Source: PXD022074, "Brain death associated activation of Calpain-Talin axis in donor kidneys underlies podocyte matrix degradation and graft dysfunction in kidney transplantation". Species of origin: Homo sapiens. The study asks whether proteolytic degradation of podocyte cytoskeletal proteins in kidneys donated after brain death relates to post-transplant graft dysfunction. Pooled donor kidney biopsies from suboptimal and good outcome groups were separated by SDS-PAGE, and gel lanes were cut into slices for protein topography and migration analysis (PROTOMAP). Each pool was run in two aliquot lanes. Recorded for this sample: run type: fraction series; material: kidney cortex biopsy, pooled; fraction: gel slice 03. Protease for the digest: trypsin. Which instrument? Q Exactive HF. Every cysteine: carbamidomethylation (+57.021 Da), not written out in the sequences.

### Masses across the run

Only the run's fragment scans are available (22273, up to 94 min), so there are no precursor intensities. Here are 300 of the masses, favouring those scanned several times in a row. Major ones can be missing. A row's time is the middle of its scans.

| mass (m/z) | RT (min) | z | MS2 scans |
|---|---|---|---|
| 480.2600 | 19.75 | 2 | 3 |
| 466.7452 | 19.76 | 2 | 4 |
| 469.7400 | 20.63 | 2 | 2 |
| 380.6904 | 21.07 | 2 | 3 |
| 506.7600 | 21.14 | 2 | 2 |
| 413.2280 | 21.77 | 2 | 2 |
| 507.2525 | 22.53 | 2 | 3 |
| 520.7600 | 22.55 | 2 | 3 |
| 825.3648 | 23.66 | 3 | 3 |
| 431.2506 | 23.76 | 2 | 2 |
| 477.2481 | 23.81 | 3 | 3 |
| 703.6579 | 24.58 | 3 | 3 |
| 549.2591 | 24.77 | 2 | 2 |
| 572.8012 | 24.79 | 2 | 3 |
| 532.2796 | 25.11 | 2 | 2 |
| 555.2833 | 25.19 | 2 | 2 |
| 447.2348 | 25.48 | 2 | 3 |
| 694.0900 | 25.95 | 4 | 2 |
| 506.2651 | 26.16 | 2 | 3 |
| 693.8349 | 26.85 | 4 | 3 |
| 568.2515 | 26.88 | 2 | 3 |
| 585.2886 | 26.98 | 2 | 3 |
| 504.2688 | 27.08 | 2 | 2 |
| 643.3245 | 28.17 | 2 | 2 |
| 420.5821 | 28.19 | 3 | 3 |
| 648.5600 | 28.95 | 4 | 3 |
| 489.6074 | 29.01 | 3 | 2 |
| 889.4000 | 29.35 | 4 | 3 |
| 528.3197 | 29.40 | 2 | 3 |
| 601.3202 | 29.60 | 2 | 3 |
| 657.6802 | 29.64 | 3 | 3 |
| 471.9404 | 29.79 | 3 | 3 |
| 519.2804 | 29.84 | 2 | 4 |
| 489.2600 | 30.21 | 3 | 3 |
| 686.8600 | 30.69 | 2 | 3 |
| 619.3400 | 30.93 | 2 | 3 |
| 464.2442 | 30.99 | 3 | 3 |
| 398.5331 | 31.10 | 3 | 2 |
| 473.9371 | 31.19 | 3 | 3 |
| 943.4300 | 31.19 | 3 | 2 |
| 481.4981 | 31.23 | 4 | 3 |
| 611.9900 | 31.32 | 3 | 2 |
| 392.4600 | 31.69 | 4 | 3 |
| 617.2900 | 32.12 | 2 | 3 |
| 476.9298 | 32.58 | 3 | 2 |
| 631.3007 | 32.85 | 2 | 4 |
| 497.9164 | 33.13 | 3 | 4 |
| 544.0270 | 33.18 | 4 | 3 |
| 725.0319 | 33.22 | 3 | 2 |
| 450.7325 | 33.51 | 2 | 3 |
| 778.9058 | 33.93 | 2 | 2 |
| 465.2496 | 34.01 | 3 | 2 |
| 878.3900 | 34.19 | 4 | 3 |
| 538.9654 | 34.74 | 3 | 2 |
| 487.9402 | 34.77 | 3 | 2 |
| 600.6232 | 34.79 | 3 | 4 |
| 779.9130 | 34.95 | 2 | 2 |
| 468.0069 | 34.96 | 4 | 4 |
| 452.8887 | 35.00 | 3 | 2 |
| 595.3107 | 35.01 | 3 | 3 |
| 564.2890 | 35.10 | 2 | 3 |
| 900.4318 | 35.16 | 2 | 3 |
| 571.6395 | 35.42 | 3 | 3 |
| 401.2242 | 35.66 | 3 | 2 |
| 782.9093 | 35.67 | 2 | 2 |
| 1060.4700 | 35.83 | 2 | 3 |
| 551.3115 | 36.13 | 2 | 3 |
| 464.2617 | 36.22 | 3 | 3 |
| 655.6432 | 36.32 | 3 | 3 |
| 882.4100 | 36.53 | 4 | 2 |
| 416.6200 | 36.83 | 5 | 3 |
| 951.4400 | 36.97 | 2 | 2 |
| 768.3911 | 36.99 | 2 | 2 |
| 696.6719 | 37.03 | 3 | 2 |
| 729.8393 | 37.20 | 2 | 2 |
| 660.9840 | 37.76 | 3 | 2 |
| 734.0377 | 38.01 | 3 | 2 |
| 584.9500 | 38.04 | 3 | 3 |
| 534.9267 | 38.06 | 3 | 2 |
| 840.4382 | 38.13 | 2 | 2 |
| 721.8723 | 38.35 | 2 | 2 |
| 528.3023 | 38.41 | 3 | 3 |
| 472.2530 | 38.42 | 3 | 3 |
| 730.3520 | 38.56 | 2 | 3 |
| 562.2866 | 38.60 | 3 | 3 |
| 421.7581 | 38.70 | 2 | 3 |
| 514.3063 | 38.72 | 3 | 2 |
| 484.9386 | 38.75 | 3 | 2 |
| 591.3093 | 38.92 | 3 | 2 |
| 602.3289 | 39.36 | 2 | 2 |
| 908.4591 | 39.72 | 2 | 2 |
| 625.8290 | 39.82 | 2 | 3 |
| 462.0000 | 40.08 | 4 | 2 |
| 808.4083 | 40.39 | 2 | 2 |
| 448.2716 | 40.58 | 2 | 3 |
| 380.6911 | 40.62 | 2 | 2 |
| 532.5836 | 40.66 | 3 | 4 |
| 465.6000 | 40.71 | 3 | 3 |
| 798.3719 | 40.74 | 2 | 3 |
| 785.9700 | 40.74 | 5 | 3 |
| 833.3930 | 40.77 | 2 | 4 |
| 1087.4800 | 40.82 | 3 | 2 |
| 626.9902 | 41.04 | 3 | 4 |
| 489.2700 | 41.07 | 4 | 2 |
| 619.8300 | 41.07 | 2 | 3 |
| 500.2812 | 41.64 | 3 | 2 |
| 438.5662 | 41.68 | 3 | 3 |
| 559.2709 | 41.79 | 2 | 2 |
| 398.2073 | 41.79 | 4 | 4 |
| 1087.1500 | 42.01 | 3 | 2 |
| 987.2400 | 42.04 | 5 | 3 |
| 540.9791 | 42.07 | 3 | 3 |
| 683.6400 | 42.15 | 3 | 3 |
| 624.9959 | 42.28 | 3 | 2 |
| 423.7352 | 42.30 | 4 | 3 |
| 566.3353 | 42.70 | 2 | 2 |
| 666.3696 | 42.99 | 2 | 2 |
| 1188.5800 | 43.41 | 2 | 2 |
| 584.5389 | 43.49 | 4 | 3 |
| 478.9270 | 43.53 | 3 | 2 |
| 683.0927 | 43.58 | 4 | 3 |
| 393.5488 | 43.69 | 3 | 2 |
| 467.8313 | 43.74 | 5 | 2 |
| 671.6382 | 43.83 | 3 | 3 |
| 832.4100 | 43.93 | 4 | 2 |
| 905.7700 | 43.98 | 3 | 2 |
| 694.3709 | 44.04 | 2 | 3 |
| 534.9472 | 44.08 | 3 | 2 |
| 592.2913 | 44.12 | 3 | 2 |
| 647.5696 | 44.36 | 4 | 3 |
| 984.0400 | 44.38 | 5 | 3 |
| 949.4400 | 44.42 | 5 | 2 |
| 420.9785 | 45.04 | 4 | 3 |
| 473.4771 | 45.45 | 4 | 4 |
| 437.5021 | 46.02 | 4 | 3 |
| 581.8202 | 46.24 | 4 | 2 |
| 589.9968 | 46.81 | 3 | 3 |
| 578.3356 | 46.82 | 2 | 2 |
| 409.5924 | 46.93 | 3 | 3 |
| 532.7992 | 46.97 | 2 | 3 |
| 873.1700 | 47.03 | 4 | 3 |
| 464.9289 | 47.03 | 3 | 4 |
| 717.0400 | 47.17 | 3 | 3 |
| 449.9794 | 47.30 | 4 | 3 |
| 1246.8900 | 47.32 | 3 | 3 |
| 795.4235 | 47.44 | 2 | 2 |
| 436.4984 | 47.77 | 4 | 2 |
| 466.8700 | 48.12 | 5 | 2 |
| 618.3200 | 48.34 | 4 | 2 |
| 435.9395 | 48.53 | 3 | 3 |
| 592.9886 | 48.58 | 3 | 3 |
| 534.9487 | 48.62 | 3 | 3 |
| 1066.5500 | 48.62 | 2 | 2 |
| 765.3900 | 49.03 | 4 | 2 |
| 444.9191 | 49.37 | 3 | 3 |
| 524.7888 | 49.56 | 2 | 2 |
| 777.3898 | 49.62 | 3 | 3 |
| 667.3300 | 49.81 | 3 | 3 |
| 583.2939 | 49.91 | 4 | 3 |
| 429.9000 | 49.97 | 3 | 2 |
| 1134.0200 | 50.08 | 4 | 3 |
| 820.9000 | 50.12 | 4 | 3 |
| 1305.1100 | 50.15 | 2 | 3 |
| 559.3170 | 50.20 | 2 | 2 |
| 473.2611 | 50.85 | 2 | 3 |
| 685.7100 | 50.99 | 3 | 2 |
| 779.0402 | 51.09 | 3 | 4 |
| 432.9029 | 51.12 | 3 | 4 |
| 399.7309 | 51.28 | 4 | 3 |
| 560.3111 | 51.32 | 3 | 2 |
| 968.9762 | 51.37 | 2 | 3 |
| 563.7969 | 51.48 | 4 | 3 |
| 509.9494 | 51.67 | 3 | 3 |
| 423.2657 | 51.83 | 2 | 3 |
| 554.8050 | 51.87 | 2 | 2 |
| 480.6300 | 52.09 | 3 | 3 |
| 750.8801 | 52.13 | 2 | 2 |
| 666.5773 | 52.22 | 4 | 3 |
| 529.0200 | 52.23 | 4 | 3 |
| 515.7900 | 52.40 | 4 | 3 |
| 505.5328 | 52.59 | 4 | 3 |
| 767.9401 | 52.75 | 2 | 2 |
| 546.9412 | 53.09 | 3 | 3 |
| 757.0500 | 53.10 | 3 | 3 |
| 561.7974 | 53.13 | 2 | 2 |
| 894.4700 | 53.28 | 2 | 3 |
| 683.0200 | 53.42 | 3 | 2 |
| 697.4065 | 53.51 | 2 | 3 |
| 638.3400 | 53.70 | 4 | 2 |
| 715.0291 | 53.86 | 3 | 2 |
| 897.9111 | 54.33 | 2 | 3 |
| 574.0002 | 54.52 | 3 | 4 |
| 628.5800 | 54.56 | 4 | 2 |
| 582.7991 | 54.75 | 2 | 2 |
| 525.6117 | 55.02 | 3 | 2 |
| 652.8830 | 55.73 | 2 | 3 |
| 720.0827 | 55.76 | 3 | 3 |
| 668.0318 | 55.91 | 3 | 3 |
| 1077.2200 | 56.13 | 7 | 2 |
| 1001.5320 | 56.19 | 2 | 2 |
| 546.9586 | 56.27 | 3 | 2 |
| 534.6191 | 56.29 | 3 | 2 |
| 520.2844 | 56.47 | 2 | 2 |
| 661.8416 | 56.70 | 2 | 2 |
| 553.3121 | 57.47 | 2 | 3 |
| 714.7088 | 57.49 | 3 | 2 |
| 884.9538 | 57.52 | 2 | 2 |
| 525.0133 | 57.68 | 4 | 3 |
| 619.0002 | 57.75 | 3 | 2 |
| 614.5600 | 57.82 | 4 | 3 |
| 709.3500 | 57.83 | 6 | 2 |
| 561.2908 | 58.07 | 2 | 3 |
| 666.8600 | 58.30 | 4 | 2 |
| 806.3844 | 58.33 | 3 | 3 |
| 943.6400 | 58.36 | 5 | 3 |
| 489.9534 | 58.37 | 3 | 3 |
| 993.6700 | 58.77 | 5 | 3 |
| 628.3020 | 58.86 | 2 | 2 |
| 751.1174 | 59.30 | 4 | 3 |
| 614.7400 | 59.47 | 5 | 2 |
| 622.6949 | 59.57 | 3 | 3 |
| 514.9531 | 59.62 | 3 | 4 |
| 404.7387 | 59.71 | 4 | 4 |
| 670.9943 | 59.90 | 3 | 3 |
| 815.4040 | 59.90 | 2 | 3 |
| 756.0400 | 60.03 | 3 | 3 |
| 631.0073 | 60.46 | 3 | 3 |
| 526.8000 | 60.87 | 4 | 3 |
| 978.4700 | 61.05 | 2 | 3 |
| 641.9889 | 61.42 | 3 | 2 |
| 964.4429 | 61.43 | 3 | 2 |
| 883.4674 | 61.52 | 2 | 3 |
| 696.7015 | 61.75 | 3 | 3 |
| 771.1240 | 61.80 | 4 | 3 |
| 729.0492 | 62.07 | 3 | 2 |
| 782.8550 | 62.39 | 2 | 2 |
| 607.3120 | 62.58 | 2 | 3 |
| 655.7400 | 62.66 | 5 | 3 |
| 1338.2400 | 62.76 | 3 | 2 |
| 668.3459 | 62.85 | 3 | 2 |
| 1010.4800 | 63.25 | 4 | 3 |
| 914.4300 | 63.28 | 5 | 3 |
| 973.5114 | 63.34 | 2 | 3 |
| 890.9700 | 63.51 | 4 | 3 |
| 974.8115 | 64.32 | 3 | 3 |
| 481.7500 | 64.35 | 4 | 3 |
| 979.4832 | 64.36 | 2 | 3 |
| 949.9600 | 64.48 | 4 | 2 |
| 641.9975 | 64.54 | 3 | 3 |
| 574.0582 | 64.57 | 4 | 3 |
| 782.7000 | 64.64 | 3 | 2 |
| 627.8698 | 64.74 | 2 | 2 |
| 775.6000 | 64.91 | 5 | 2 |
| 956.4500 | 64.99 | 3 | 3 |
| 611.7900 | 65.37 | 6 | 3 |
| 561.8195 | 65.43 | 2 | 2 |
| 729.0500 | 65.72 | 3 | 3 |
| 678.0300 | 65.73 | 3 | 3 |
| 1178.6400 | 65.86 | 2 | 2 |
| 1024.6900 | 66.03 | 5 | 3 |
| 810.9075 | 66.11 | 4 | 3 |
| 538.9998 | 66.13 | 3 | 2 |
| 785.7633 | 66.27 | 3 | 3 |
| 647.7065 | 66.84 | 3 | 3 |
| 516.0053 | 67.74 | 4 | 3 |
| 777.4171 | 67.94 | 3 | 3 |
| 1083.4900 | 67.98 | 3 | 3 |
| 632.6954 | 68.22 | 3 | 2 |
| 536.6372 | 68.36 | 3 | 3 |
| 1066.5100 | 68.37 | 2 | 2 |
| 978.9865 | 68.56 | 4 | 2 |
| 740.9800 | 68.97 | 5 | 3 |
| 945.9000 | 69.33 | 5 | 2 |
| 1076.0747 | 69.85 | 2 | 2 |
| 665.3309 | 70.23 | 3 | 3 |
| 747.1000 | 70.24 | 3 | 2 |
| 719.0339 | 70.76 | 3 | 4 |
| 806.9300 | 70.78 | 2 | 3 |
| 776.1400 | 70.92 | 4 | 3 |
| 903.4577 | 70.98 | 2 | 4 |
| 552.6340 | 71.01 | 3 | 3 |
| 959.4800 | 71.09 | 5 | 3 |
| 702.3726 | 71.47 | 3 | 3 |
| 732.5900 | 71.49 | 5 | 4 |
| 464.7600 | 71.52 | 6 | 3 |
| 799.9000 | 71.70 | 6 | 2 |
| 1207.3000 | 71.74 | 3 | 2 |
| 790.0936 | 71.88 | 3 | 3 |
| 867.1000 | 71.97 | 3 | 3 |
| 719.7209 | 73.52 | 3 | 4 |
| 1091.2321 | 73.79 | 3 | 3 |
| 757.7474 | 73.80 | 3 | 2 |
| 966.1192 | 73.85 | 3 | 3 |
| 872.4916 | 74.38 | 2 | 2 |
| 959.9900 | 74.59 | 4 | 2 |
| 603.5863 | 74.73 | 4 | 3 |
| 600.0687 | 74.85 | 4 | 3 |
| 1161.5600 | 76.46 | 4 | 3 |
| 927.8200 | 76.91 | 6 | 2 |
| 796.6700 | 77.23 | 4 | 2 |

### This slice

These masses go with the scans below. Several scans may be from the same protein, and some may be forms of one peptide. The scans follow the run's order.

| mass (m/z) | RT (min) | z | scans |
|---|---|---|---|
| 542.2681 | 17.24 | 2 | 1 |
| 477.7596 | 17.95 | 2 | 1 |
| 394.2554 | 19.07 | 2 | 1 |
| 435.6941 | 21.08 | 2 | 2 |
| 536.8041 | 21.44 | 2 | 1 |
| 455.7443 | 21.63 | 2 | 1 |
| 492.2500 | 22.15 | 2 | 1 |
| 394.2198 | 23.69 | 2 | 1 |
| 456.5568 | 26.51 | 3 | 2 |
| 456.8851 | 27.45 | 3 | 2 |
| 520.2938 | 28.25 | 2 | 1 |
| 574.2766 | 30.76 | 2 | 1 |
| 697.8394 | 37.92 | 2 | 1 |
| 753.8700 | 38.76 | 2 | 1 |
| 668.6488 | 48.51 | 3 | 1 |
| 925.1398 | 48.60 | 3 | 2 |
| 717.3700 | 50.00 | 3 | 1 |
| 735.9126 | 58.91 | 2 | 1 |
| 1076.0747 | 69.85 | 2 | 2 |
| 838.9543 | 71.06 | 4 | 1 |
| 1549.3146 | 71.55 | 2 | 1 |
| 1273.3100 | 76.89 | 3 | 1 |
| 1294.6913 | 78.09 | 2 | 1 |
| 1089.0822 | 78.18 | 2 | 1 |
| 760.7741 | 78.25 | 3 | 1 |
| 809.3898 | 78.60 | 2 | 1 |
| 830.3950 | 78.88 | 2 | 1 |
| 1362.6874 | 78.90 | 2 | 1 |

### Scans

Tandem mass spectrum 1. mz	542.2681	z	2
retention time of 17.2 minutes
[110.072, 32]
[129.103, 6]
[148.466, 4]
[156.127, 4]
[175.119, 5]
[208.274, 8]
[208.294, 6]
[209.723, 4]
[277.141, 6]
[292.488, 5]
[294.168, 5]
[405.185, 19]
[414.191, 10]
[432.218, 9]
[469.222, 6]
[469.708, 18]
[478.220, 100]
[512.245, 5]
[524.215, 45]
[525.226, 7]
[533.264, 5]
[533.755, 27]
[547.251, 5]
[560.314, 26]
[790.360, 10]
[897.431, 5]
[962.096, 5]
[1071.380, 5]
Ranking:
1) HRDDERQK 90%
Annotation:
[110.072, 32] "Imm-H"
[129.103, 6] "y1-18"
[148.466, 4] "unknown"
[156.127, 4] "unknown"
[175.119, 5] "unknown"
[208.274, 8] "unknown"
[208.294, 6] "unknown"
[209.723, 4] "unknown"
[277.141, 6] "b2-17"
[292.488, 5] "unknown"
[294.168, 5] "b2"
[405.185, 19] "b6^2+"
[414.191, 10] "unknown"
[432.218, 9] "unknown"
[469.222, 6] "b7^2+"
[469.708, 18] "unknown"
[478.220, 100] "unknown"
[512.245, 5] "unknown"
[524.215, 45] "b4"
[525.226, 7] "unknown"
[533.264, 5] "prec-18^2+"
[533.755, 27] "prec-17^2+"
[547.251, 5] "unknown"
[560.314, 26] "y4"
[790.360, 10] "y6"
[897.431, 5] "unknown"
[962.096, 5] "unknown"
[1071.380, 5] "unknown"

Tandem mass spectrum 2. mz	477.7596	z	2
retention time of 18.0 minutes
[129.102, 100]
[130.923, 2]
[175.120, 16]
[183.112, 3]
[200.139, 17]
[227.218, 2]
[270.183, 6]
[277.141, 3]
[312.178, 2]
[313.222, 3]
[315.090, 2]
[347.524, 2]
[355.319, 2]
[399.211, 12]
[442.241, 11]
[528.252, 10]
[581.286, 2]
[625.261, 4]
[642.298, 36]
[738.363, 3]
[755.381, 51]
Ranking:
1) AKLNESHR 99%
Annotation:
[129.102, 100] "unknown"
[130.923, 2] "unknown"
[175.120, 16] "y1"
[183.112, 3] "b2-17"
[200.139, 17] "b2"
[227.218, 2] "unknown"
[270.183, 6] "unknown"
[277.141, 3] "unknown"
[312.178, 2] "y2"
[313.222, 3] "b3"
[315.090, 2] "unknown"
[347.524, 2] "unknown"
[355.319, 2] "unknown"
[399.211, 12] "y3"
[442.241, 11] "y7^2+"
[528.252, 10] "y4"
[581.286, 2] "unknown"
[625.261, 4] "unknown"
[642.298, 36] "y5"
[738.363, 3] "y6-17"
[755.381, 51] "y6"

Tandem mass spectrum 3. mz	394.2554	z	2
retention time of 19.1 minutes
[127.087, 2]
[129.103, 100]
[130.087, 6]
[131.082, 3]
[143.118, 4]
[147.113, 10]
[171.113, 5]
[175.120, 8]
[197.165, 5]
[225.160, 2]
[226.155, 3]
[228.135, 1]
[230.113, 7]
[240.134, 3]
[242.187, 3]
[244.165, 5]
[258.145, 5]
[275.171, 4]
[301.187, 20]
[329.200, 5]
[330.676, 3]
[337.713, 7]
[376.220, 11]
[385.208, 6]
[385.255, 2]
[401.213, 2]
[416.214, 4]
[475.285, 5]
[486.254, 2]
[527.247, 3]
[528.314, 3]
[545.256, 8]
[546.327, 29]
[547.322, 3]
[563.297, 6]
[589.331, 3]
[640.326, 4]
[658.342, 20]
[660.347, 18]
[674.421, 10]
Ranking:
1) IKAVTQK 99%
Annotation:
[127.087, 2] "unknown"
[129.103, 100] "y1-18"
[130.087, 6] "y1-17"
[131.082, 3] "unknown"
[143.118, 4] "unknown"
[147.113, 10] "y1"
[171.113, 5] "unknown"
[175.120, 8] "unknown"
[197.165, 5] "unknown"
[225.160, 2] "b2-17"
[226.155, 3] "unknown"
[228.135, 1] "unknown"
[230.113, 7] "unknown"
[240.134, 3] "unknown"
[242.187, 3] "b2"
[244.165, 5] "unknown"
[258.145, 5] "y2-17"
[275.171, 4] "y2"
[301.187, 20] "unknown"
[329.200, 5] "y6-17^2+"
[330.676, 3] "unknown"
[337.713, 7] "y6^2+"
[376.220, 11] "y3"
[385.208, 6] "unknown"
[385.255, 2] "prec-18^2+"
[401.213, 2] "unknown"
[416.214, 4] "unknown"
[475.285, 5] "y4"
[486.254, 2] "unknown"
[527.247, 3] "unknown"
[528.314, 3] "y5-18"
[545.256, 8] "unknown"
[546.327, 29] "y5"
[547.322, 3] "unknown"
[563.297, 6] "unknown"
[589.331, 3] "unknown"
[640.326, 4] "unknown"
[658.342, 20] "unknown"
[660.347, 18] "unknown"
[674.421, 10] "y6"
Probable co-eluting peptide: KLEDGPK/2 at m/z 393.72, with y2 244.165, y3 301.187, y4 416.214, b4 486.254, y5 545.256, y6 658.342

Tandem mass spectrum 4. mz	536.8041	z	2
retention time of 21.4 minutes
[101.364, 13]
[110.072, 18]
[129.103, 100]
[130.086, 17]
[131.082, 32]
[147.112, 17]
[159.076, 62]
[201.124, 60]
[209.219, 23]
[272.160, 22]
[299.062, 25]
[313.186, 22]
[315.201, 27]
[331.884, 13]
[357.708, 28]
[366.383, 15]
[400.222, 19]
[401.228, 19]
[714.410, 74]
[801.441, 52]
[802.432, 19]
Ranking:
1) SALSPSKSPAK 99%
Annotation:
[101.364, 13] "unknown"
[110.072, 18] "unknown"
[129.103, 100] "y1-18"
[130.086, 17] "y1-17"
[131.082, 32] "a2"
[147.112, 17] "y1"
[159.076, 62] "b2"
[201.124, 60] "y2-17"
[209.219, 23] "unknown"
[272.160, 22] "b3"
[299.062, 25] "unknown"
[313.186, 22] "internal PSK"
[315.201, 27] "y3"
[331.884, 13] "unknown"
[357.708, 28] "y7^2+"
[366.383, 15] "unknown"
[400.222, 19] "unknown"
[401.228, 19] "y8^2+"
[714.410, 74] "y7"
[801.441, 52] "y8"
[802.432, 19] "unknown"

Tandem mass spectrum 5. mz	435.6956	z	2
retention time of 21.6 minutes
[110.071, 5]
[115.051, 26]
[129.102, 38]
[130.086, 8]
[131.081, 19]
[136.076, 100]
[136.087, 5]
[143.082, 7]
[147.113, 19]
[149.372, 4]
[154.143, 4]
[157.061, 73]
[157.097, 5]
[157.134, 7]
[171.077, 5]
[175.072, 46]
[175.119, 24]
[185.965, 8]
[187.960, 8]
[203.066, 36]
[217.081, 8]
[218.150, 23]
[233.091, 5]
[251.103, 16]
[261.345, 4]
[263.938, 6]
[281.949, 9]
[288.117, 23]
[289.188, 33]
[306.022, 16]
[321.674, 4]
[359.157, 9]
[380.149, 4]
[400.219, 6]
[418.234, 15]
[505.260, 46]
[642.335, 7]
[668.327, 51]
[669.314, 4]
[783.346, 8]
Ranking:
1) SDYSEAAK 99%
Annotation:
[110.071, 5] "unknown"
[115.051, 26] "unknown"
[129.102, 38] "y1-18"
[130.086, 8] "y1-17"
[131.081, 19] "unknown"
[136.076, 100] "Imm-Y"
[136.087, 5] "unknown"
[143.082, 7] "internal AA"
[147.113, 19] "y1"
[149.372, 4] "unknown"
[154.143, 4] "unknown"
[157.061, 73] "unknown"
[157.097, 5] "unknown"
[157.134, 7] "unknown"
[171.077, 5] "unknown"
[175.072, 46] "a2"
[175.119, 24] "unknown"
[185.965, 8] "unknown"
[187.960, 8] "unknown"
[203.066, 36] "b2"
[217.081, 8] "internal SE"
[218.150, 23] "y2"
[233.091, 5] "internal YS-18"
[251.103, 16] "internal YS"
[261.345, 4] "unknown"
[263.938, 6] "unknown"
[281.949, 9] "unknown"
[288.117, 23] "internal SEA"
[289.188, 33] "y3"
[306.022, 16] "unknown"
[321.674, 4] "unknown"
[359.157, 9] "internal SEAA"
[380.149, 4] "unknown"
[400.219, 6] "y4-18"
[418.234, 15] "y4"
[505.260, 46] "y5"
[642.335, 7] "unknown"
[668.327, 51] "y6"
[669.314, 4] "unknown"
[783.346, 8] "y7"

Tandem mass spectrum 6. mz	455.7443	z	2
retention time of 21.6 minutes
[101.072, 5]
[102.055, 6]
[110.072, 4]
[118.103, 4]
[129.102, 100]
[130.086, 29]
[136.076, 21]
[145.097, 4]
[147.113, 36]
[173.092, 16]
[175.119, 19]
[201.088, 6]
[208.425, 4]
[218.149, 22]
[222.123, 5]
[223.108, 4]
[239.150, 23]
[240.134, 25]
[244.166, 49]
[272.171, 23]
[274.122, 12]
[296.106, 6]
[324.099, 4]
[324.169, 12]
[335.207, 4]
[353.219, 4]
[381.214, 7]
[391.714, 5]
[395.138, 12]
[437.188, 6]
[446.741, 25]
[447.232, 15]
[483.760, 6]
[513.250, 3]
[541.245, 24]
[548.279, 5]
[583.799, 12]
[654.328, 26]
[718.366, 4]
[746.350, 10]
Ranking:
1) QKICYAK 99%
Annotation:
[101.072, 5] "a1"
[102.055, 6] "unknown"
[110.072, 4] "unknown"
[118.103, 4] "unknown"
[129.102, 100] "y1-18"
[130.086, 29] "y1-17"
[136.076, 21] "Imm-Y"
[145.097, 4] "unknown"
[147.113, 36] "y1"
[173.092, 16] "unknown"
[175.119, 19] "unknown"
[201.088, 6] "unknown"
[208.425, 4] "unknown"
[218.149, 22] "y2"
[222.123, 5] "unknown"
[223.108, 4] "unknown"
[239.150, 23] "b2-18"
[240.134, 25] "b2-17"
[244.166, 49] "unknown"
[272.171, 23] "unknown"
[274.122, 12] "internal IC"
[296.106, 6] "internal CY-28"
[324.099, 4] "internal CY"
[324.169, 12] "unknown"
[335.207, 4] "unknown"
[353.219, 4] "b3-17"
[381.214, 7] "y3"
[391.714, 5] "y6^2+"
[395.138, 12] "internal CYA"
[437.188, 6] "internal ICY"
[446.741, 25] "prec-18^2+"
[447.232, 15] "prec-17^2+"
[483.760, 6] "unknown"
[513.250, 3] "b4-17"
[541.245, 24] "y4"
[548.279, 5] "unknown"
[583.799, 12] "unknown"
[654.328, 26] "y5"
[718.366, 4] "unknown"
[746.350, 10] "unknown"

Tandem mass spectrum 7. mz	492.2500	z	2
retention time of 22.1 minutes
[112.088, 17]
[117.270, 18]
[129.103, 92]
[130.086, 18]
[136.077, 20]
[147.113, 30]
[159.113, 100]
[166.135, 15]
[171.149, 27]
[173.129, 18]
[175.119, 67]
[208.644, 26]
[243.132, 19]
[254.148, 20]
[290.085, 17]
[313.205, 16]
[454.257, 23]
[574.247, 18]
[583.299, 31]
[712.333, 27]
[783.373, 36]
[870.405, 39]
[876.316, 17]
Ranking:
1) LSAEEAAHR 99%
Annotation:
[112.088, 17] "Imm-R-17"
[117.270, 18] "unknown"
[129.103, 92] "unknown"
[130.086, 18] "unknown"
[136.077, 20] "unknown"
[147.113, 30] "unknown"
[159.113, 100] "unknown"
[166.135, 15] "unknown"
[171.149, 27] "unknown"
[173.129, 18] "a2"
[175.119, 67] "y1"
[208.644, 26] "unknown"
[243.132, 19] "unknown"
[254.148, 20] "b3-18"
[290.085, 17] "unknown"
[313.205, 16] "unknown"
[454.257, 23] "y4"
[574.247, 18] "unknown"
[583.299, 31] "y5"
[712.333, 27] "y6"
[783.373, 36] "y7"
[870.405, 39] "y8"
[876.316, 17] "unknown"

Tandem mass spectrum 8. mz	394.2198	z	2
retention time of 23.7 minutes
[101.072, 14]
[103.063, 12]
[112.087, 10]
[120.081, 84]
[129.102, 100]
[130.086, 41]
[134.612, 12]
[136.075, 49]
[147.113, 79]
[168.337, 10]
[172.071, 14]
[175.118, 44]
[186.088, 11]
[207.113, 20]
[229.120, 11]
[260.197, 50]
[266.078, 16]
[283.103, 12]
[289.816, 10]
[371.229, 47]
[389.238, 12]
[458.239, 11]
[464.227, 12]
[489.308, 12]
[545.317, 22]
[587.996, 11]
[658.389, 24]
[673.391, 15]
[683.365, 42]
Ranking:
1) NGQVEIK 90%
Annotation:
[101.072, 14] "Imm-Q"
[103.063, 12] "unknown"
[112.087, 10] "unknown"
[120.081, 84] "unknown"
[129.102, 100] "y1-18"
[130.086, 41] "y1-17"
[134.612, 12] "unknown"
[136.075, 49] "unknown"
[147.113, 79] "y1"
[168.337, 10] "unknown"
[172.071, 14] "b2"
[175.118, 44] "unknown"
[186.088, 11] "unknown"
[207.113, 20] "unknown"
[229.120, 11] "unknown"
[260.197, 50] "y2"
[266.078, 16] "unknown"
[283.103, 12] "b3-17"
[289.816, 10] "unknown"
[371.229, 47] "y3-18"
[389.238, 12] "y3"
[458.239, 11] "unknown"
[464.227, 12] "unknown"
[489.308, 12] "unknown"
[545.317, 22] "unknown"
[587.996, 11] "unknown"
[658.389, 24] "unknown"
[673.391, 15] "y6"
[683.365, 42] "unknown"

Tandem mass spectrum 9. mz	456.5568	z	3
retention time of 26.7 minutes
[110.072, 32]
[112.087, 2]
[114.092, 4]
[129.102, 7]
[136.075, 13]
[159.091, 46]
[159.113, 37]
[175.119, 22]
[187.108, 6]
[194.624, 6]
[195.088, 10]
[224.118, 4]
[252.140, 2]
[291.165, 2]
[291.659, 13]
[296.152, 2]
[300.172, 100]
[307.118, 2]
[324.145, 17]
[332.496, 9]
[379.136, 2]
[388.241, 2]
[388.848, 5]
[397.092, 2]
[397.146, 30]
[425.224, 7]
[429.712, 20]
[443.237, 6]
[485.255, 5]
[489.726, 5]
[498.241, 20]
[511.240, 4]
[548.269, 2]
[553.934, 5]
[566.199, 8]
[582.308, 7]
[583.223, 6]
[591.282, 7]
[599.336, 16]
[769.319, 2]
Ranking:
1) SVWHGSDPNGRR 99%
Annotation:
[110.072, 32] "Imm-H"
[112.087, 2] "Imm-R-17"
[114.092, 4] "unknown"
[129.102, 7] "unknown"
[136.075, 13] "unknown"
[159.091, 46] "Imm-W"
[159.113, 37] "a2"
[175.119, 22] "y1"
[187.108, 6] "b2"
[194.624, 6] "y3^2+"
[195.088, 10] "internal HG"
[224.118, 4] "unknown"
[252.140, 2] "unknown"
[291.165, 2] "unknown"
[291.659, 13] "y5-17^2+"
[296.152, 2] "internal WH-28"
[300.172, 100] "y5^2+"
[307.118, 2] "unknown"
[324.145, 17] "internal WH"
[332.496, 9] "y9^3+"
[379.136, 2] "unknown"
[388.241, 2] "y3"
[388.848, 5] "unknown"
[397.092, 2] "unknown"
[397.146, 30] "internal HGSD"
[425.224, 7] "internal PNGR"
[429.712, 20] "y8^2+"
[443.237, 6] "unknown"
[485.255, 5] "y4-17"
[489.726, 5] "y9-17^2+"
[498.241, 20] "y9^2+"
[511.240, 4] "unknown"
[548.269, 2] "unknown"
[553.934, 5] "unknown"
[566.199, 8] "unknown"
[582.308, 7] "y5-17"
[583.223, 6] "unknown"
[591.282, 7] "y10^2+"
[599.336, 16] "y5"
[769.319, 2] "b7"

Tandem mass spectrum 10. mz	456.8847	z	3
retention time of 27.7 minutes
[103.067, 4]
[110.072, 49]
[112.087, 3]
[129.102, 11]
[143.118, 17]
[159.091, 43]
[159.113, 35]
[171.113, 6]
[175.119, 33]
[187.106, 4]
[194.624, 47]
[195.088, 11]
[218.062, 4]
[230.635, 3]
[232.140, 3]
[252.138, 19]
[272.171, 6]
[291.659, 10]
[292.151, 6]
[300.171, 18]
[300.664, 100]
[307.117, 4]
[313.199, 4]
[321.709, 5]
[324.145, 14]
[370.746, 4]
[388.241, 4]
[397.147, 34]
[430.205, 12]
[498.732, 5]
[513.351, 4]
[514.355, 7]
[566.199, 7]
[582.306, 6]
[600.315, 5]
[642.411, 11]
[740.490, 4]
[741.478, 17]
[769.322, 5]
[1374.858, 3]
Compared with scan 9, the neutral mass is about 0.98 Da heavier. Shared peaks include that scan's b2, b7, y1, y3 and y3^2+. Moved by the same mass, divided by the ion's charge: that scan's y5 to 600.315, y5^2+ to 300.664, y8^2+ to 430.205, y9^2+ to 498.732.
Ranking:
1) SVWHGSDPN(deam)GRR 99%
Annotation:
[103.067, 4] "unknown"
[110.072, 49] "Imm-H"
[112.087, 3] "Imm-R-17"
[129.102, 11] "unknown"
[143.118, 17] "unknown"
[159.091, 43] "Imm-W"
[159.113, 35] "a2"
[171.113, 6] "unknown"
[175.119, 33] "y1"
[187.106, 4] "b2"
[194.624, 47] "y3^2+"
[195.088, 11] "internal HG"
[218.062, 4] "unknown"
[230.635, 3] "unknown"
[232.140, 3] "unknown"
[252.138, 19] "y4^2+"
[272.171, 6] "unknown"
[291.659, 10] "unknown"
[292.151, 6] "y5-17^2+"
[300.171, 18] "unknown"
[300.664, 100] "y5^2+"
[307.117, 4] "unknown"
[313.199, 4] "unknown"
[321.709, 5] "unknown"
[324.145, 14] "internal WH"
[370.746, 4] "unknown"
[388.241, 4] "y3"
[397.147, 34] "internal HGSD"
[430.205, 12] "y8^2+"
[498.732, 5] "y9^2+"
[513.351, 4] "unknown"
[514.355, 7] "unknown"
[566.199, 7] "unknown"
[582.306, 6] "unknown"
[600.315, 5] "y5"
[642.411, 11] "unknown"
[740.490, 4] "unknown"
[741.478, 17] "unknown"
[769.322, 5] "b7"
[1374.858, 3] "unknown"

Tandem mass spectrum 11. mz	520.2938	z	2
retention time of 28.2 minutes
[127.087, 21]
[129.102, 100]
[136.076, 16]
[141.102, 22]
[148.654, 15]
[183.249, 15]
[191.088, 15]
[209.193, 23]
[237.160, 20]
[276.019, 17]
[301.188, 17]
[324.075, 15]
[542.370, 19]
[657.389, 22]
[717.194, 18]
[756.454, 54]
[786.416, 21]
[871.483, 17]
Ranking:
1) APDVDIKGPK 95%
2) GPEVDIKGPK 5%
More than one sequence is compatible with the scan.
Annotation under the best match:
[127.087, 21] "unknown"
[129.102, 100] "y1-18"
[136.076, 16] "unknown"
[141.102, 22] "a2"
[148.654, 15] "unknown"
[183.249, 15] "unknown"
[191.088, 15] "unknown"
[209.193, 23] "unknown"
[237.160, 20] "unknown"
[276.019, 17] "unknown"
[301.188, 17] "y3"
[324.075, 15] "unknown"
[542.370, 19] "y5"
[657.389, 22] "y6"
[717.194, 18] "unknown"
[756.454, 54] "y7"
[786.416, 21] "unknown"
[871.483, 17] "y8"

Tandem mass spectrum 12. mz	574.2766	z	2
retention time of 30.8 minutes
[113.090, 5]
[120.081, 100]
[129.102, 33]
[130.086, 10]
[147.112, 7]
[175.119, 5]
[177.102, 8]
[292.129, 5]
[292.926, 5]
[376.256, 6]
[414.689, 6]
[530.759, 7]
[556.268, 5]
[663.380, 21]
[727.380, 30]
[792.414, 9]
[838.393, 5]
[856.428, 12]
Ranking:
1) SGFEGM(ox)FTKK 99%
Annotation:
[113.090, 5] "unknown"
[120.081, 100] "Imm-F"
[129.102, 33] "y1-18"
[130.086, 10] "y1-17"
[147.112, 7] "y1"
[175.119, 5] "unknown"
[177.102, 8] "unknown"
[292.129, 5] "b3"
[292.926, 5] "unknown"
[376.256, 6] "y3"
[414.689, 6] "unknown"
[530.759, 7] "y9^2+"
[556.268, 5] "unknown"
[663.380, 21] "y6-64"
[727.380, 30] "y6"
[792.414, 9] "unknown"
[838.393, 5] "unknown"
[856.428, 12] "y7"

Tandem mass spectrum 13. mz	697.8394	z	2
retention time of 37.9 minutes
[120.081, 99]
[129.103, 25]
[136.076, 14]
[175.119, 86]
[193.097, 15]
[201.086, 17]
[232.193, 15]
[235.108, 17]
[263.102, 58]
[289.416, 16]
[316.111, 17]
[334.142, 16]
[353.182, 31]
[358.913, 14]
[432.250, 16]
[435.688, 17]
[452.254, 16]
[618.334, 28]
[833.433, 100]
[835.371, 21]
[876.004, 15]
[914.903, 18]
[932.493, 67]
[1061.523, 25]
Ranking:
1) FDAEVSQWKER 99%
Annotation:
[120.081, 99] "Imm-F"
[129.103, 25] "unknown"
[136.076, 14] "unknown"
[175.119, 86] "y1"
[193.097, 15] "unknown"
[201.086, 17] "internal AE"
[232.193, 15] "unknown"
[235.108, 17] "a2"
[263.102, 58] "b2"
[289.416, 16] "unknown"
[316.111, 17] "internal DAE"
[334.142, 16] "b3"
[353.182, 31] "unknown"
[358.913, 14] "unknown"
[432.250, 16] "y3"
[435.688, 17] "unknown"
[452.254, 16] "unknown"
[618.334, 28] "y4"
[833.433, 100] "y6"
[835.371, 21] "unknown"
[876.004, 15] "unknown"
[914.903, 18] "unknown"
[932.493, 67] "y7"
[1061.523, 25] "y8"

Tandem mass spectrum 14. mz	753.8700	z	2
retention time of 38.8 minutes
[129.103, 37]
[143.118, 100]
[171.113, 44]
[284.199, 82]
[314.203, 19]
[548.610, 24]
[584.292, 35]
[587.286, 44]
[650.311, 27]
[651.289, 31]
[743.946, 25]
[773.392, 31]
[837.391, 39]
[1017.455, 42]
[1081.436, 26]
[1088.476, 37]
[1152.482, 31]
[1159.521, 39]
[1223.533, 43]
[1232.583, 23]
Ranking:
1) GILAADESVGTM(ox)GNR 90%
Annotation:
[129.103, 37] "unknown"
[143.118, 100] "a2"
[171.113, 44] "b2"
[284.199, 82] "b3"
[314.203, 19] "unknown"
[548.610, 24] "unknown"
[584.292, 35] "unknown"
[587.286, 44] "y6-64"
[650.311, 27] "unknown"
[651.289, 31] "y6"
[743.946, 25] "unknown"
[773.392, 31] "y8-64"
[837.391, 39] "y8"
[1017.455, 42] "y10-64"
[1081.436, 26] "unknown"
[1088.476, 37] "unknown"
[1152.482, 31] "y11"
[1159.521, 39] "unknown"
[1223.533, 43] "y12"
[1232.583, 23] "unknown"

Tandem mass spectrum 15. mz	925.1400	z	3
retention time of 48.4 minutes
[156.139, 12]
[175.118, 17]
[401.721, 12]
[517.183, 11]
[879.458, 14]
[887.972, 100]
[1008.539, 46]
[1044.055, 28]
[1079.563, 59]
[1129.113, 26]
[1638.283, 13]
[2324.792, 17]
Ranking:
1) GTDNEVAALQPPVVQLHDSNPYPRR 90%
Annotation:
[156.139, 12] "unknown"
[175.118, 17] "y1"
[401.721, 12] "y6^2+"
[517.183, 11] "b5"
[879.458, 14] "y15-17^2+"
[887.972, 100] "y15^2+"
[1008.539, 46] "y17^2+"
[1044.055, 28] "y18^2+"
[1079.563, 59] "y19^2+"
[1129.113, 26] "y20^2+"
[1638.283, 13] "unknown"
[2324.792, 17] "unknown"

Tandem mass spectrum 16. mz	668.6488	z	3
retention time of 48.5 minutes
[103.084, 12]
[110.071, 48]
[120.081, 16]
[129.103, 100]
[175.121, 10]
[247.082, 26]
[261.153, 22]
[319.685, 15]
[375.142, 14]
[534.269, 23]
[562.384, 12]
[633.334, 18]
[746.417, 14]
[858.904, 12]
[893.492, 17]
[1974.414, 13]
Ranking:
1) (pyro)-QHQNTM(ox)EDKFIVCLNK 90%
Annotation:
[103.084, 12] "unknown"
[110.071, 48] "Imm-H"
[120.081, 16] "Imm-F"
[129.103, 100] "y1-18"
[175.121, 10] "unknown"
[247.082, 26] "unknown"
[261.153, 22] "y2"
[319.685, 15] "unknown"
[375.142, 14] "unknown"
[534.269, 23] "y4"
[562.384, 12] "unknown"
[633.334, 18] "y5"
[746.417, 14] "y6"
[858.904, 12] "unknown"
[893.492, 17] "y7"
[1974.414, 13] "unknown"

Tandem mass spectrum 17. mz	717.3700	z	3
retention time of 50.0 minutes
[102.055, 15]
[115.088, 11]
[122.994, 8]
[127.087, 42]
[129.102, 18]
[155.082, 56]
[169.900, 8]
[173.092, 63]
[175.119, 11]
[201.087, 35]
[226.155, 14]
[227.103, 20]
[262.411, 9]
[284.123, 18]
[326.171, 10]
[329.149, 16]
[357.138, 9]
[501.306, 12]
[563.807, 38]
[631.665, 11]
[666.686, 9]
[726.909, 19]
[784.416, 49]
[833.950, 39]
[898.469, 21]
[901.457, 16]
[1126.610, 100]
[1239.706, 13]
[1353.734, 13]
Ranking:
1) AEGPEVDVNLPKADVDISGPK 99%
Annotation:
[102.055, 15] "Imm-E"
[115.088, 11] "unknown"
[122.994, 8] "unknown"
[127.087, 42] "internal GP-28"
[129.102, 18] "y1-18"
[155.082, 56] "internal GP"
[169.900, 8] "unknown"
[173.092, 63] "a2"
[175.119, 11] "unknown"
[201.087, 35] "b2"
[226.155, 14] "y2-18"
[227.103, 20] "internal PE"
[262.411, 9] "unknown"
[284.123, 18] "internal EGP"
[326.171, 10] "internal PEV"
[329.149, 16] "unknown"
[357.138, 9] "unknown"
[501.306, 12] "y5"
[563.807, 38] "y11^2+"
[631.665, 11] "y18^3+"
[666.686, 9] "unknown"
[726.909, 19] "y14^2+"
[784.416, 49] "y15^2+"
[833.950, 39] "y16^2+"
[898.469, 21] "y17^2+"
[901.457, 16] "y9"
[1126.610, 100] "y11"
[1239.706, 13] "y12"
[1353.734, 13] "y13"

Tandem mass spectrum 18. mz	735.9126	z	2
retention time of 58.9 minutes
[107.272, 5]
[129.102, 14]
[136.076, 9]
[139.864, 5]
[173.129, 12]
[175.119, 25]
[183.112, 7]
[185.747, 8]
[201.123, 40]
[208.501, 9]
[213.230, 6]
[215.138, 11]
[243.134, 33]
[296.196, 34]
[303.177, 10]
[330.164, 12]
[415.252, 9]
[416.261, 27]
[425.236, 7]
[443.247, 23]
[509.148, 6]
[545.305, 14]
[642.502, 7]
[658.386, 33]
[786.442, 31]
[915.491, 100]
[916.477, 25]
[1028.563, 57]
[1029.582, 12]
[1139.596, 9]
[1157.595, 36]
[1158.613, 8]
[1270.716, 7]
Ranking:
1) LSLEIEQLELQR 99%
Annotation:
[107.272, 5] "unknown"
[129.102, 14] "unknown"
[136.076, 9] "unknown"
[139.864, 5] "unknown"
[173.129, 12] "a2"
[175.119, 25] "y1"
[183.112, 7] "b2-18"
[185.747, 8] "unknown"
[201.123, 40] "b2"
[208.501, 9] "unknown"
[213.230, 6] "unknown"
[215.138, 11] "internal LE-28"
[243.134, 33] "internal LE"
[296.196, 34] "b3-18"
[303.177, 10] "y2"
[330.164, 12] "internal SLE"
[415.252, 9] "a4"
[416.261, 27] "y3"
[425.236, 7] "b4-18"
[443.247, 23] "b4"
[509.148, 6] "unknown"
[545.305, 14] "y4"
[642.502, 7] "unknown"
[658.386, 33] "y5"
[786.442, 31] "y6"
[915.491, 100] "y7"
[916.477, 25] "unknown"
[1028.563, 57] "y8"
[1029.582, 12] "unknown"
[1139.596, 9] "y9-18"
[1157.595, 36] "y9"
[1158.613, 8] "unknown"
[1270.716, 7] "y10"

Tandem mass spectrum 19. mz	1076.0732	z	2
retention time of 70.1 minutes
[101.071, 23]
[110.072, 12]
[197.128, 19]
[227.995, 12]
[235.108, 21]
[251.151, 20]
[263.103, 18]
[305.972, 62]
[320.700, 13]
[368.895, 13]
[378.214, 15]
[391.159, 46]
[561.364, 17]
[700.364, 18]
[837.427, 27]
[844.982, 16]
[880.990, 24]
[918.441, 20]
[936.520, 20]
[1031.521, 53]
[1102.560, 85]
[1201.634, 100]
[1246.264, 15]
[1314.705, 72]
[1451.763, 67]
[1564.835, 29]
Ranking:
1) DFQPVLHLVALNSPLSGGMR 90%
Annotation:
[101.071, 23] "Imm-Q"
[110.072, 12] "Imm-H"
[197.128, 19] "internal PV"
[227.995, 12] "unknown"
[235.108, 21] "a2"
[251.151, 20] "internal LH"
[263.103, 18] "b2"
[305.972, 62] "unknown"
[320.700, 13] "unknown"
[368.895, 13] "unknown"
[378.214, 15] "unknown"
[391.159, 46] "b3"
[561.364, 17] "unknown"
[700.364, 18] "b6"
[837.427, 27] "b7"
[844.982, 16] "unknown"
[880.990, 24] "y17^2+"
[918.441, 20] "y9"
[936.520, 20] "y18-17^2+"
[1031.521, 53] "y10"
[1102.560, 85] "y11"
[1201.634, 100] "y12"
[1246.264, 15] "unknown"
[1314.705, 72] "y13"
[1451.763, 67] "y14"
[1564.835, 29] "y15"

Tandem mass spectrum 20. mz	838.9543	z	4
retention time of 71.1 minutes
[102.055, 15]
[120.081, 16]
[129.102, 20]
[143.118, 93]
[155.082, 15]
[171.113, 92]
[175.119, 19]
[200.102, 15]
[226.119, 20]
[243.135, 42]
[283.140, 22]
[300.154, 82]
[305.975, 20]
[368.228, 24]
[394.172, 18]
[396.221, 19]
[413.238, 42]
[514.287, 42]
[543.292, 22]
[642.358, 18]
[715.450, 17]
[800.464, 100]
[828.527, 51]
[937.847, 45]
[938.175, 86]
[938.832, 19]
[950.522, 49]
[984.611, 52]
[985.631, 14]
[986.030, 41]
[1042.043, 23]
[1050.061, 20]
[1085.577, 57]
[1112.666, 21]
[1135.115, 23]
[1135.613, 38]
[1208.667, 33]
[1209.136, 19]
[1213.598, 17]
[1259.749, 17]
Ranking:
1) GLELEPGAGLFVAQAGGADPDKFQGVIAELKVR 99%
Annotation:
[102.055, 15] "Imm-E"
[120.081, 16] "Imm-F"
[129.102, 20] "unknown"
[143.118, 93] "a2"
[155.082, 15] "internal PG"
[171.113, 92] "b2"
[175.119, 19] "y1"
[200.102, 15] "internal AQ"
[226.119, 20] "internal PGA"
[243.135, 42] "internal LE"
[283.140, 22] "internal PGAG"
[300.154, 82] "b3"
[305.975, 20] "unknown"
[368.228, 24] "unknown"
[394.172, 18] "unknown"
[396.221, 19] "internal PGAGL"
[413.238, 42] "b4"
[514.287, 42] "unknown"
[543.292, 22] "internal PGAGLF"
[642.358, 18] "unknown"
[715.450, 17] "y6"
[800.464, 100] "y14^2+"
[828.527, 51] "y7"
[937.847, 45] "y28^3+"
[938.175, 86] "y28^3+ 13C"
[938.832, 19] "unknown"
[950.522, 49] "y18^2+"
[984.611, 52] "y9"
[985.631, 14] "unknown"
[986.030, 41] "y19^2+"
[1042.043, 23] "unknown"
[1050.061, 20] "y20^2+"
[1085.577, 57] "y21^2+"
[1112.666, 21] "y10"
[1135.115, 23] "y22^2+"
[1135.613, 38] "y22^2+ 13C"
[1208.667, 33] "y23^2+"
[1209.136, 19] "unknown"
[1213.598, 17] "b25^2+"
[1259.749, 17] "y11"

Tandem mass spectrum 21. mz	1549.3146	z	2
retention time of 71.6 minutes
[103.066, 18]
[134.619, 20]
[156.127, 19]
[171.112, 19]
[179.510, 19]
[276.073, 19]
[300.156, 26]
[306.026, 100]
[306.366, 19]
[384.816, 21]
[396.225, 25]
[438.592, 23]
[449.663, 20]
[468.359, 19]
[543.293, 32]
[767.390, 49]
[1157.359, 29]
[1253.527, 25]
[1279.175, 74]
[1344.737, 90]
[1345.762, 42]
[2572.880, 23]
Ranking:
1) GLELEPGAGLFVAQAGGADPDKFQGVIAELK 60%
Annotation:
[103.066, 18] "unknown"
[134.619, 20] "unknown"
[156.127, 19] "unknown"
[171.112, 19] "b2"
[179.510, 19] "unknown"
[276.073, 19] "unknown"
[300.156, 26] "b3"
[306.026, 100] "unknown"
[306.366, 19] "unknown"
[384.816, 21] "unknown"
[396.225, 25] "internal PGAGL"
[438.592, 23] "unknown"
[449.663, 20] "unknown"
[468.359, 19] "unknown"
[543.293, 32] "internal PGAGLF"
[767.390, 49] "b8"
[1157.359, 29] "unknown"
[1253.527, 25] "unknown"
[1279.175, 74] "unknown"
[1344.737, 90] "y12"
[1345.762, 42] "unknown"
[2572.880, 23] "unknown"

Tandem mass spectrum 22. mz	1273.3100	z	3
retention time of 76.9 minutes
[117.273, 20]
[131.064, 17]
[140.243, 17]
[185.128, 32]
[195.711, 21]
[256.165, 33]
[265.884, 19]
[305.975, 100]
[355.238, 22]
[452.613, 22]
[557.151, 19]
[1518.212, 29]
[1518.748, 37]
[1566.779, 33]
Ranking:
1) ALALDEAVSQSTQITEFHDKIEPMLETLENLSSR via the M+2 peak 60%
Annotation:
[117.273, 20] "unknown"
[131.064, 17] "unknown"
[140.243, 17] "unknown"
[185.128, 32] "b2"
[195.711, 21] "unknown"
[256.165, 33] "b3"
[265.884, 19] "unknown"
[305.975, 100] "unknown"
[355.238, 22] "unknown"
[452.613, 22] "unknown"
[557.151, 19] "unknown"
[1518.212, 29] "unknown"
[1518.748, 37] "y13"
[1566.779, 33] "y27^2+"

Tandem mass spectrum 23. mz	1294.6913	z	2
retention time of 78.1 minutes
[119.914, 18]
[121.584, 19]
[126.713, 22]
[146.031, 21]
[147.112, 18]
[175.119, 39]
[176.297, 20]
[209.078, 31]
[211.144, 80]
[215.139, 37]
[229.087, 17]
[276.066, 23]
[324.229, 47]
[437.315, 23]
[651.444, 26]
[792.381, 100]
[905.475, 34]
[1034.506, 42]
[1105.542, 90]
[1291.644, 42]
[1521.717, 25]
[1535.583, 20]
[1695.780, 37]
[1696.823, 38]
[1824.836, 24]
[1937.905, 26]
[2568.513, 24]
Ranking:
1) TLLPLLLESSTESVAEISSNSLER 90%
Annotation:
[119.914, 18] "unknown"
[121.584, 19] "unknown"
[126.713, 22] "unknown"
[146.031, 21] "unknown"
[147.112, 18] "unknown"
[175.119, 39] "y1"
[176.297, 20] "unknown"
[209.078, 31] "unknown"
[211.144, 80] "internal LP"
[215.139, 37] "b2"
[229.087, 17] "unknown"
[276.066, 23] "unknown"
[324.229, 47] "internal LLP"
[437.315, 23] "unknown"
[651.444, 26] "b6"
[792.381, 100] "y7"
[905.475, 34] "y8"
[1034.506, 42] "y9"
[1105.542, 90] "y10"
[1291.644, 42] "y12"
[1521.717, 25] "y14"
[1535.583, 20] "unknown"
[1695.780, 37] "y16"
[1696.823, 38] "unknown"
[1824.836, 24] "y17"
[1937.905, 26] "y18"
[2568.513, 24] "unknown"

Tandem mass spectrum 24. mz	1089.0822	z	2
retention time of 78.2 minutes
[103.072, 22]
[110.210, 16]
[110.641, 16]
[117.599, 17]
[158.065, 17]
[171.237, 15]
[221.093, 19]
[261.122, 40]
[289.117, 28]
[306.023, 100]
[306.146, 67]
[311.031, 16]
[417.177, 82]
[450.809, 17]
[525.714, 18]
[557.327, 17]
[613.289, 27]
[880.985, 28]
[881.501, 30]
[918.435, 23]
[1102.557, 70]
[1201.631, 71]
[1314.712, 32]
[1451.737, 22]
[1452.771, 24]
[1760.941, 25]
Ranking:
1) (+26)-DFQPVLHLVALNSPLSGGMR 35%
Annotation:
[103.072, 22] "unknown"
[110.210, 16] "unknown"
[110.641, 16] "unknown"
[117.599, 17] "unknown"
[158.065, 17] "unknown"
[171.237, 15] "unknown"
[221.093, 19] "unknown"
[261.122, 40] "a2"
[289.117, 28] "b2"
[306.023, 100] "unknown"
[306.146, 67] "unknown"
[311.031, 16] "unknown"
[417.177, 82] "b3"
[450.809, 17] "unknown"
[525.714, 18] "unknown"
[557.327, 17] "unknown"
[613.289, 27] "b5"
[880.985, 28] "y17^2+"
[881.501, 30] "unknown"
[918.435, 23] "y9"
[1102.557, 70] "y11"
[1201.631, 71] "y12"
[1314.712, 32] "y13"
[1451.737, 22] "unknown"
[1452.771, 24] "unknown"
[1760.941, 25] "y17"

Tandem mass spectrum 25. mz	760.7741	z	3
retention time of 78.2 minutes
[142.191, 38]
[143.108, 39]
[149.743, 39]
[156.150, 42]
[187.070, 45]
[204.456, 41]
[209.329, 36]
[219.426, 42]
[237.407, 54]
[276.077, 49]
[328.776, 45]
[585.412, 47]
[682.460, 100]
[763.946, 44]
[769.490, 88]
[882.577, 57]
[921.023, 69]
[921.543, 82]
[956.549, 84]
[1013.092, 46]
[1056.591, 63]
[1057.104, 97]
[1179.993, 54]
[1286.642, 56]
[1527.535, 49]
Ranking:
1) APSIALGFRDAADLLSPLALLR 90%
Annotation:
[142.191, 38] "unknown"
[143.108, 39] "unknown"
[149.743, 39] "unknown"
[156.150, 42] "unknown"
[187.070, 45] "unknown"
[204.456, 41] "unknown"
[209.329, 36] "unknown"
[219.426, 42] "unknown"
[237.407, 54] "unknown"
[276.077, 49] "unknown"
[328.776, 45] "unknown"
[585.412, 47] "y5"
[682.460, 100] "y6"
[763.946, 44] "unknown"
[769.490, 88] "y7"
[882.577, 57] "y8"
[921.023, 69] "y17^2+"
[921.543, 82] "unknown"
[956.549, 84] "y18^2+"
[1013.092, 46] "y19^2+"
[1056.591, 63] "unknown"
[1057.104, 97] "unknown"
[1179.993, 54] "unknown"
[1286.642, 56] "unknown"
[1527.535, 49] "unknown"

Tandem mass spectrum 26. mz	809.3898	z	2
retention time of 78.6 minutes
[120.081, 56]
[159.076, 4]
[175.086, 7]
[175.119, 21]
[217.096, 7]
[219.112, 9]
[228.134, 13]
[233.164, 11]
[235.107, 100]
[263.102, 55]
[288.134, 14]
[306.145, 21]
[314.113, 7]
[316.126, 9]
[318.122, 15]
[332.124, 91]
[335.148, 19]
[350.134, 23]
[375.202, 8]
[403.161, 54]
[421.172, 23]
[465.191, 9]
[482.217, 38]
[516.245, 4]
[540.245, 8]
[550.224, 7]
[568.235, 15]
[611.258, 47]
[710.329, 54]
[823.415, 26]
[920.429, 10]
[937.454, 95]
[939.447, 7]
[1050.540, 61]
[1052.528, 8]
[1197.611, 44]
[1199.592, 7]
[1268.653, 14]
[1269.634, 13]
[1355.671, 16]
Ranking:
1) DFSAFINLVEFCR 99%
Annotation:
[120.081, 56] "Imm-F"
[159.076, 4] "internal SA"
[175.086, 7] "unknown"
[175.119, 21] "y1"
[217.096, 7] "unknown"
[219.112, 9] "internal AF"
[228.134, 13] "internal IN"
[233.164, 11] "unknown"
[235.107, 100] "a2"
[263.102, 55] "b2"
[288.134, 14] "internal FSA-18"
[306.145, 21] "internal FSA"
[314.113, 7] "unknown"
[316.126, 9] "unknown"
[318.122, 15] "y2-17"
[332.124, 91] "b3-18"
[335.148, 19] "y2"
[350.134, 23] "b3"
[375.202, 8] "internal FIN"
[403.161, 54] "b4-18"
[421.172, 23] "b4"
[465.191, 9] "y3-17"
[482.217, 38] "y3"
[516.245, 4] "unknown"
[540.245, 8] "a5"
[550.224, 7] "b5-18"
[568.235, 15] "b5"
[611.258, 47] "y4"
[710.329, 54] "y5"
[823.415, 26] "y6"
[920.429, 10] "y7-17"
[937.454, 95] "y7"
[939.447, 7] "unknown"
[1050.540, 61] "y8"
[1052.528, 8] "unknown"
[1197.611, 44] "y9"
[1199.592, 7] "unknown"
[1268.653, 14] "y10"
[1269.634, 13] "unknown"
[1355.671, 16] "y11"

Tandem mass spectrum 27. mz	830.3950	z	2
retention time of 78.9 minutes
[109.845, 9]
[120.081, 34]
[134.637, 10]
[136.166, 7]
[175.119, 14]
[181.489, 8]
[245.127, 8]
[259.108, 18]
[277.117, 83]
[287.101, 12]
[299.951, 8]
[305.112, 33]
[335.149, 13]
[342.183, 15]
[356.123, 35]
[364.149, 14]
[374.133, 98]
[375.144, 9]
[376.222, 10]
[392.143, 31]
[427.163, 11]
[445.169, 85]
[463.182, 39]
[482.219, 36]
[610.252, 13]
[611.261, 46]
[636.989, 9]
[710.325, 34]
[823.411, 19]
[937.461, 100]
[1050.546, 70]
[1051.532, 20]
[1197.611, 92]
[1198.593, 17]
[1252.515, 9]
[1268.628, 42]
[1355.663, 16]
Against scan 26, the neutral mass is about 42.01 Da heavier. Shared peaks include scan 26's y4, y5, y6, y7, y8, y9, y10 and y11. Shifted by that mass: scan 26's b2 to 305.112, b3 to 392.143, b4 to 463.182, b5 to 610.252.
Ranking:
1) (ac)-DFSAFINLVEFCR 90%
Annotation:
[109.845, 9] "unknown"
[120.081, 34] "Imm-F"
[134.637, 10] "unknown"
[136.166, 7] "unknown"
[175.119, 14] "y1"
[181.489, 8] "unknown"
[245.127, 8] "unknown"
[259.108, 18] "unknown"
[277.117, 83] "a2"
[287.101, 12] "b2-18"
[299.951, 8] "unknown"
[305.112, 33] "b2"
[335.149, 13] "y2"
[342.183, 15] "unknown"
[356.123, 35] "unknown"
[364.149, 14] "a3"
[374.133, 98] "b3-18"
[375.144, 9] "unknown"
[376.222, 10] "unknown"
[392.143, 31] "b3"
[427.163, 11] "unknown"
[445.169, 85] "b4-18"
[463.182, 39] "b4"
[482.219, 36] "y3"
[610.252, 13] "b5"
[611.261, 46] "y4"
[636.989, 9] "unknown"
[710.325, 34] "y5"
[823.411, 19] "y6"
[937.461, 100] "y7"
[1050.546, 70] "y8"
[1051.532, 20] "unknown"
[1197.611, 92] "y9"
[1198.593, 17] "unknown"
[1252.515, 9] "unknown"
[1268.628, 42] "y10"
[1355.663, 16] "y11"

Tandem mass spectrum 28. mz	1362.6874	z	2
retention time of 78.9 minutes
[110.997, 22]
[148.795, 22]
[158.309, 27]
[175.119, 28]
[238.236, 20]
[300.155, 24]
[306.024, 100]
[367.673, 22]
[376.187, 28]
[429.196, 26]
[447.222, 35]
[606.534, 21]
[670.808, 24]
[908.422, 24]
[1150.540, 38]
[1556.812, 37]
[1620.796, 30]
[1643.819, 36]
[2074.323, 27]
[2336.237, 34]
Ranking:
1) FLDALELSQSPM(ox)LLELMTEVLCR 90%
Annotation:
[110.997, 22] "unknown"
[148.795, 22] "unknown"
[158.309, 27] "unknown"
[175.119, 28] "y1"
[238.236, 20] "unknown"
[300.155, 24] "internal LDA"
[306.024, 100] "unknown"
[367.673, 22] "unknown"
[376.187, 28] "b3"
[429.196, 26] "internal DALE"
[447.222, 35] "b4"
[606.534, 21] "unknown"
[670.808, 24] "unknown"
[908.422, 24] "y7"
[1150.540, 38] "y9"
[1556.812, 37] "b14-18"
[1620.796, 30] "y13"
[1643.819, 36] "unknown"
[2074.323, 27] "unknown"
[2336.237, 34] "unknown"

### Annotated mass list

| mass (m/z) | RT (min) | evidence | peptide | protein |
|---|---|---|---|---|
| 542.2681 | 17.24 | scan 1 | HRDDERQK | PRKDC |
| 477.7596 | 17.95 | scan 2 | AKLNESHR | SPTAN1 |
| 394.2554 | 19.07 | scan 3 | IKAVTQK | SPTAN1 (or a close relative) |
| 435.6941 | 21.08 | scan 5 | SDYSEAAK | PRKDC |
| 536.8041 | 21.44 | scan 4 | SALSPSKSPAK | RANBP2 (or a close relative) |
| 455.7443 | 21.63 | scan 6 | QKICYAK | PRKDC |
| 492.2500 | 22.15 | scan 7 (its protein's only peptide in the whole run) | LSAEEAAHR | NBEAL2 (rests on one peptide) |
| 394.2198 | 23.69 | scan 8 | NGQVEIK | C4BPA |
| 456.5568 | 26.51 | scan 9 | SVWHGSDPNGRR | COL18A1 |
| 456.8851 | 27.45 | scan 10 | SVWHGSDPN(deam)GRR | COL18A1 |
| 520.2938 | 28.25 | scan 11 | APDVDIKGPK | AHNAK |
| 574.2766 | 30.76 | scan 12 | SGFEGM(ox)FTKK | RANBP2 |
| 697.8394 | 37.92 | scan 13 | FDAEVSQWKER | RANBP2 (or a close relative) |
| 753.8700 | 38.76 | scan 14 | GILAADESVGTM(ox)GNR | ALDOB |
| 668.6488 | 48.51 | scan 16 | (pyro)-QHQNTM(ox)EDKFIVCLNK | PRKDC |
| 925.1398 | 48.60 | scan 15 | GTDNEVAALQPPVVQLHDSNPYPRR | COL18A1 |
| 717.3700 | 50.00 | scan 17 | AEGPEVDVNLPKADVDISGPK | AHNAK |
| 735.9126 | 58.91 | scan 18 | LSLEIEQLELQR | C4BPA |
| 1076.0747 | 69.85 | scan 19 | DFQPVLHLVALNSPLSGGMR | COL18A1 |
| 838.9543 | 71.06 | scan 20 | GLELEPGAGLFVAQAGGADPDKFQGVIAELKVR | COL18A1 |
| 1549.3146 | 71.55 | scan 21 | GLELEPGAGLFVAQAGGADPDKFQGVIAELK (uncertain) | COL18A1, if the peptide is right |
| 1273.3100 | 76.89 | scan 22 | ALALDEAVSQSTQITEFHDKIEPMLETLENLSSR via the M+2 peak (uncertain) | MACF1, if the peptide is right |
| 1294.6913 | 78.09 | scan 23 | TLLPLLLESSTESVAEISSNSLER | UBR4 |
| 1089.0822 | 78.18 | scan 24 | (+26)-DFQPVLHLVALNSPLSGGMR (only a guess) | COL18A1, if the peptide is right |
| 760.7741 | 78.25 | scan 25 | APSIALGFRDAADLLSPLALLR | MFSD10 |
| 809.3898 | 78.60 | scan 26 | DFSAFINLVEFCR | PRKDC |
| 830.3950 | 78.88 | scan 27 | (ac)-DFSAFINLVEFCR | PRKDC |
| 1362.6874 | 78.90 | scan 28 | FLDALELSQSPM(ox)LLELMTEVLCR | PRKDC |

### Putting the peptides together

- Scans 1, 5, 6, 16, 26, 27 and 28: 6 peptides of DNA-dependent protein kinase catalytic subunit (PRKDC, P78527). These scans cover residues 619-631, 1746-1768, 2351-2366, 2426-2433, 2963-2970 and 4042-4048 of its 4128 residues.
- Scans 2 and 3: 2 peptides of Spectrin alpha chain, non-erythrocytic 1 (SPTAN1, Q13813). These scans cover residues 840-846 and 1758-1765 of its 2472 residues. 1 of the peptides could also come from a close relative.
- Scans 4, 12 and 13: 3 peptides of E3 SUMO-protein ligase RanBP2 (RANBP2, P49792). These scans cover residues 1597-1606, 2045-2055 and 2273-2283 of its 3224 residues. 2 of the peptides could also come from a close relative.
- Scans 8 and 18: 2 peptides of C4b-binding protein alpha chain (C4BPA, P04003). These scans cover residues 121-127 and 574-585 of its 597 residues.
- Scans 9, 10, 15, 19 and 20: 4 peptides of Collagen alpha-1(XVIII) chain (COL18A1, P39060). These scans cover residues 609-641, 1497-1521, 1576-1595 and 1689-1700 of its 1754 residues. Scans 21 and 24 may belong here too.
- Scans 11 and 17: 2 peptides of Neuroblast differentiation-associated protein AHNAK (AHNAK, Q09666). These scans cover residues 764-784 and 1482-1491 of its 5890 residues.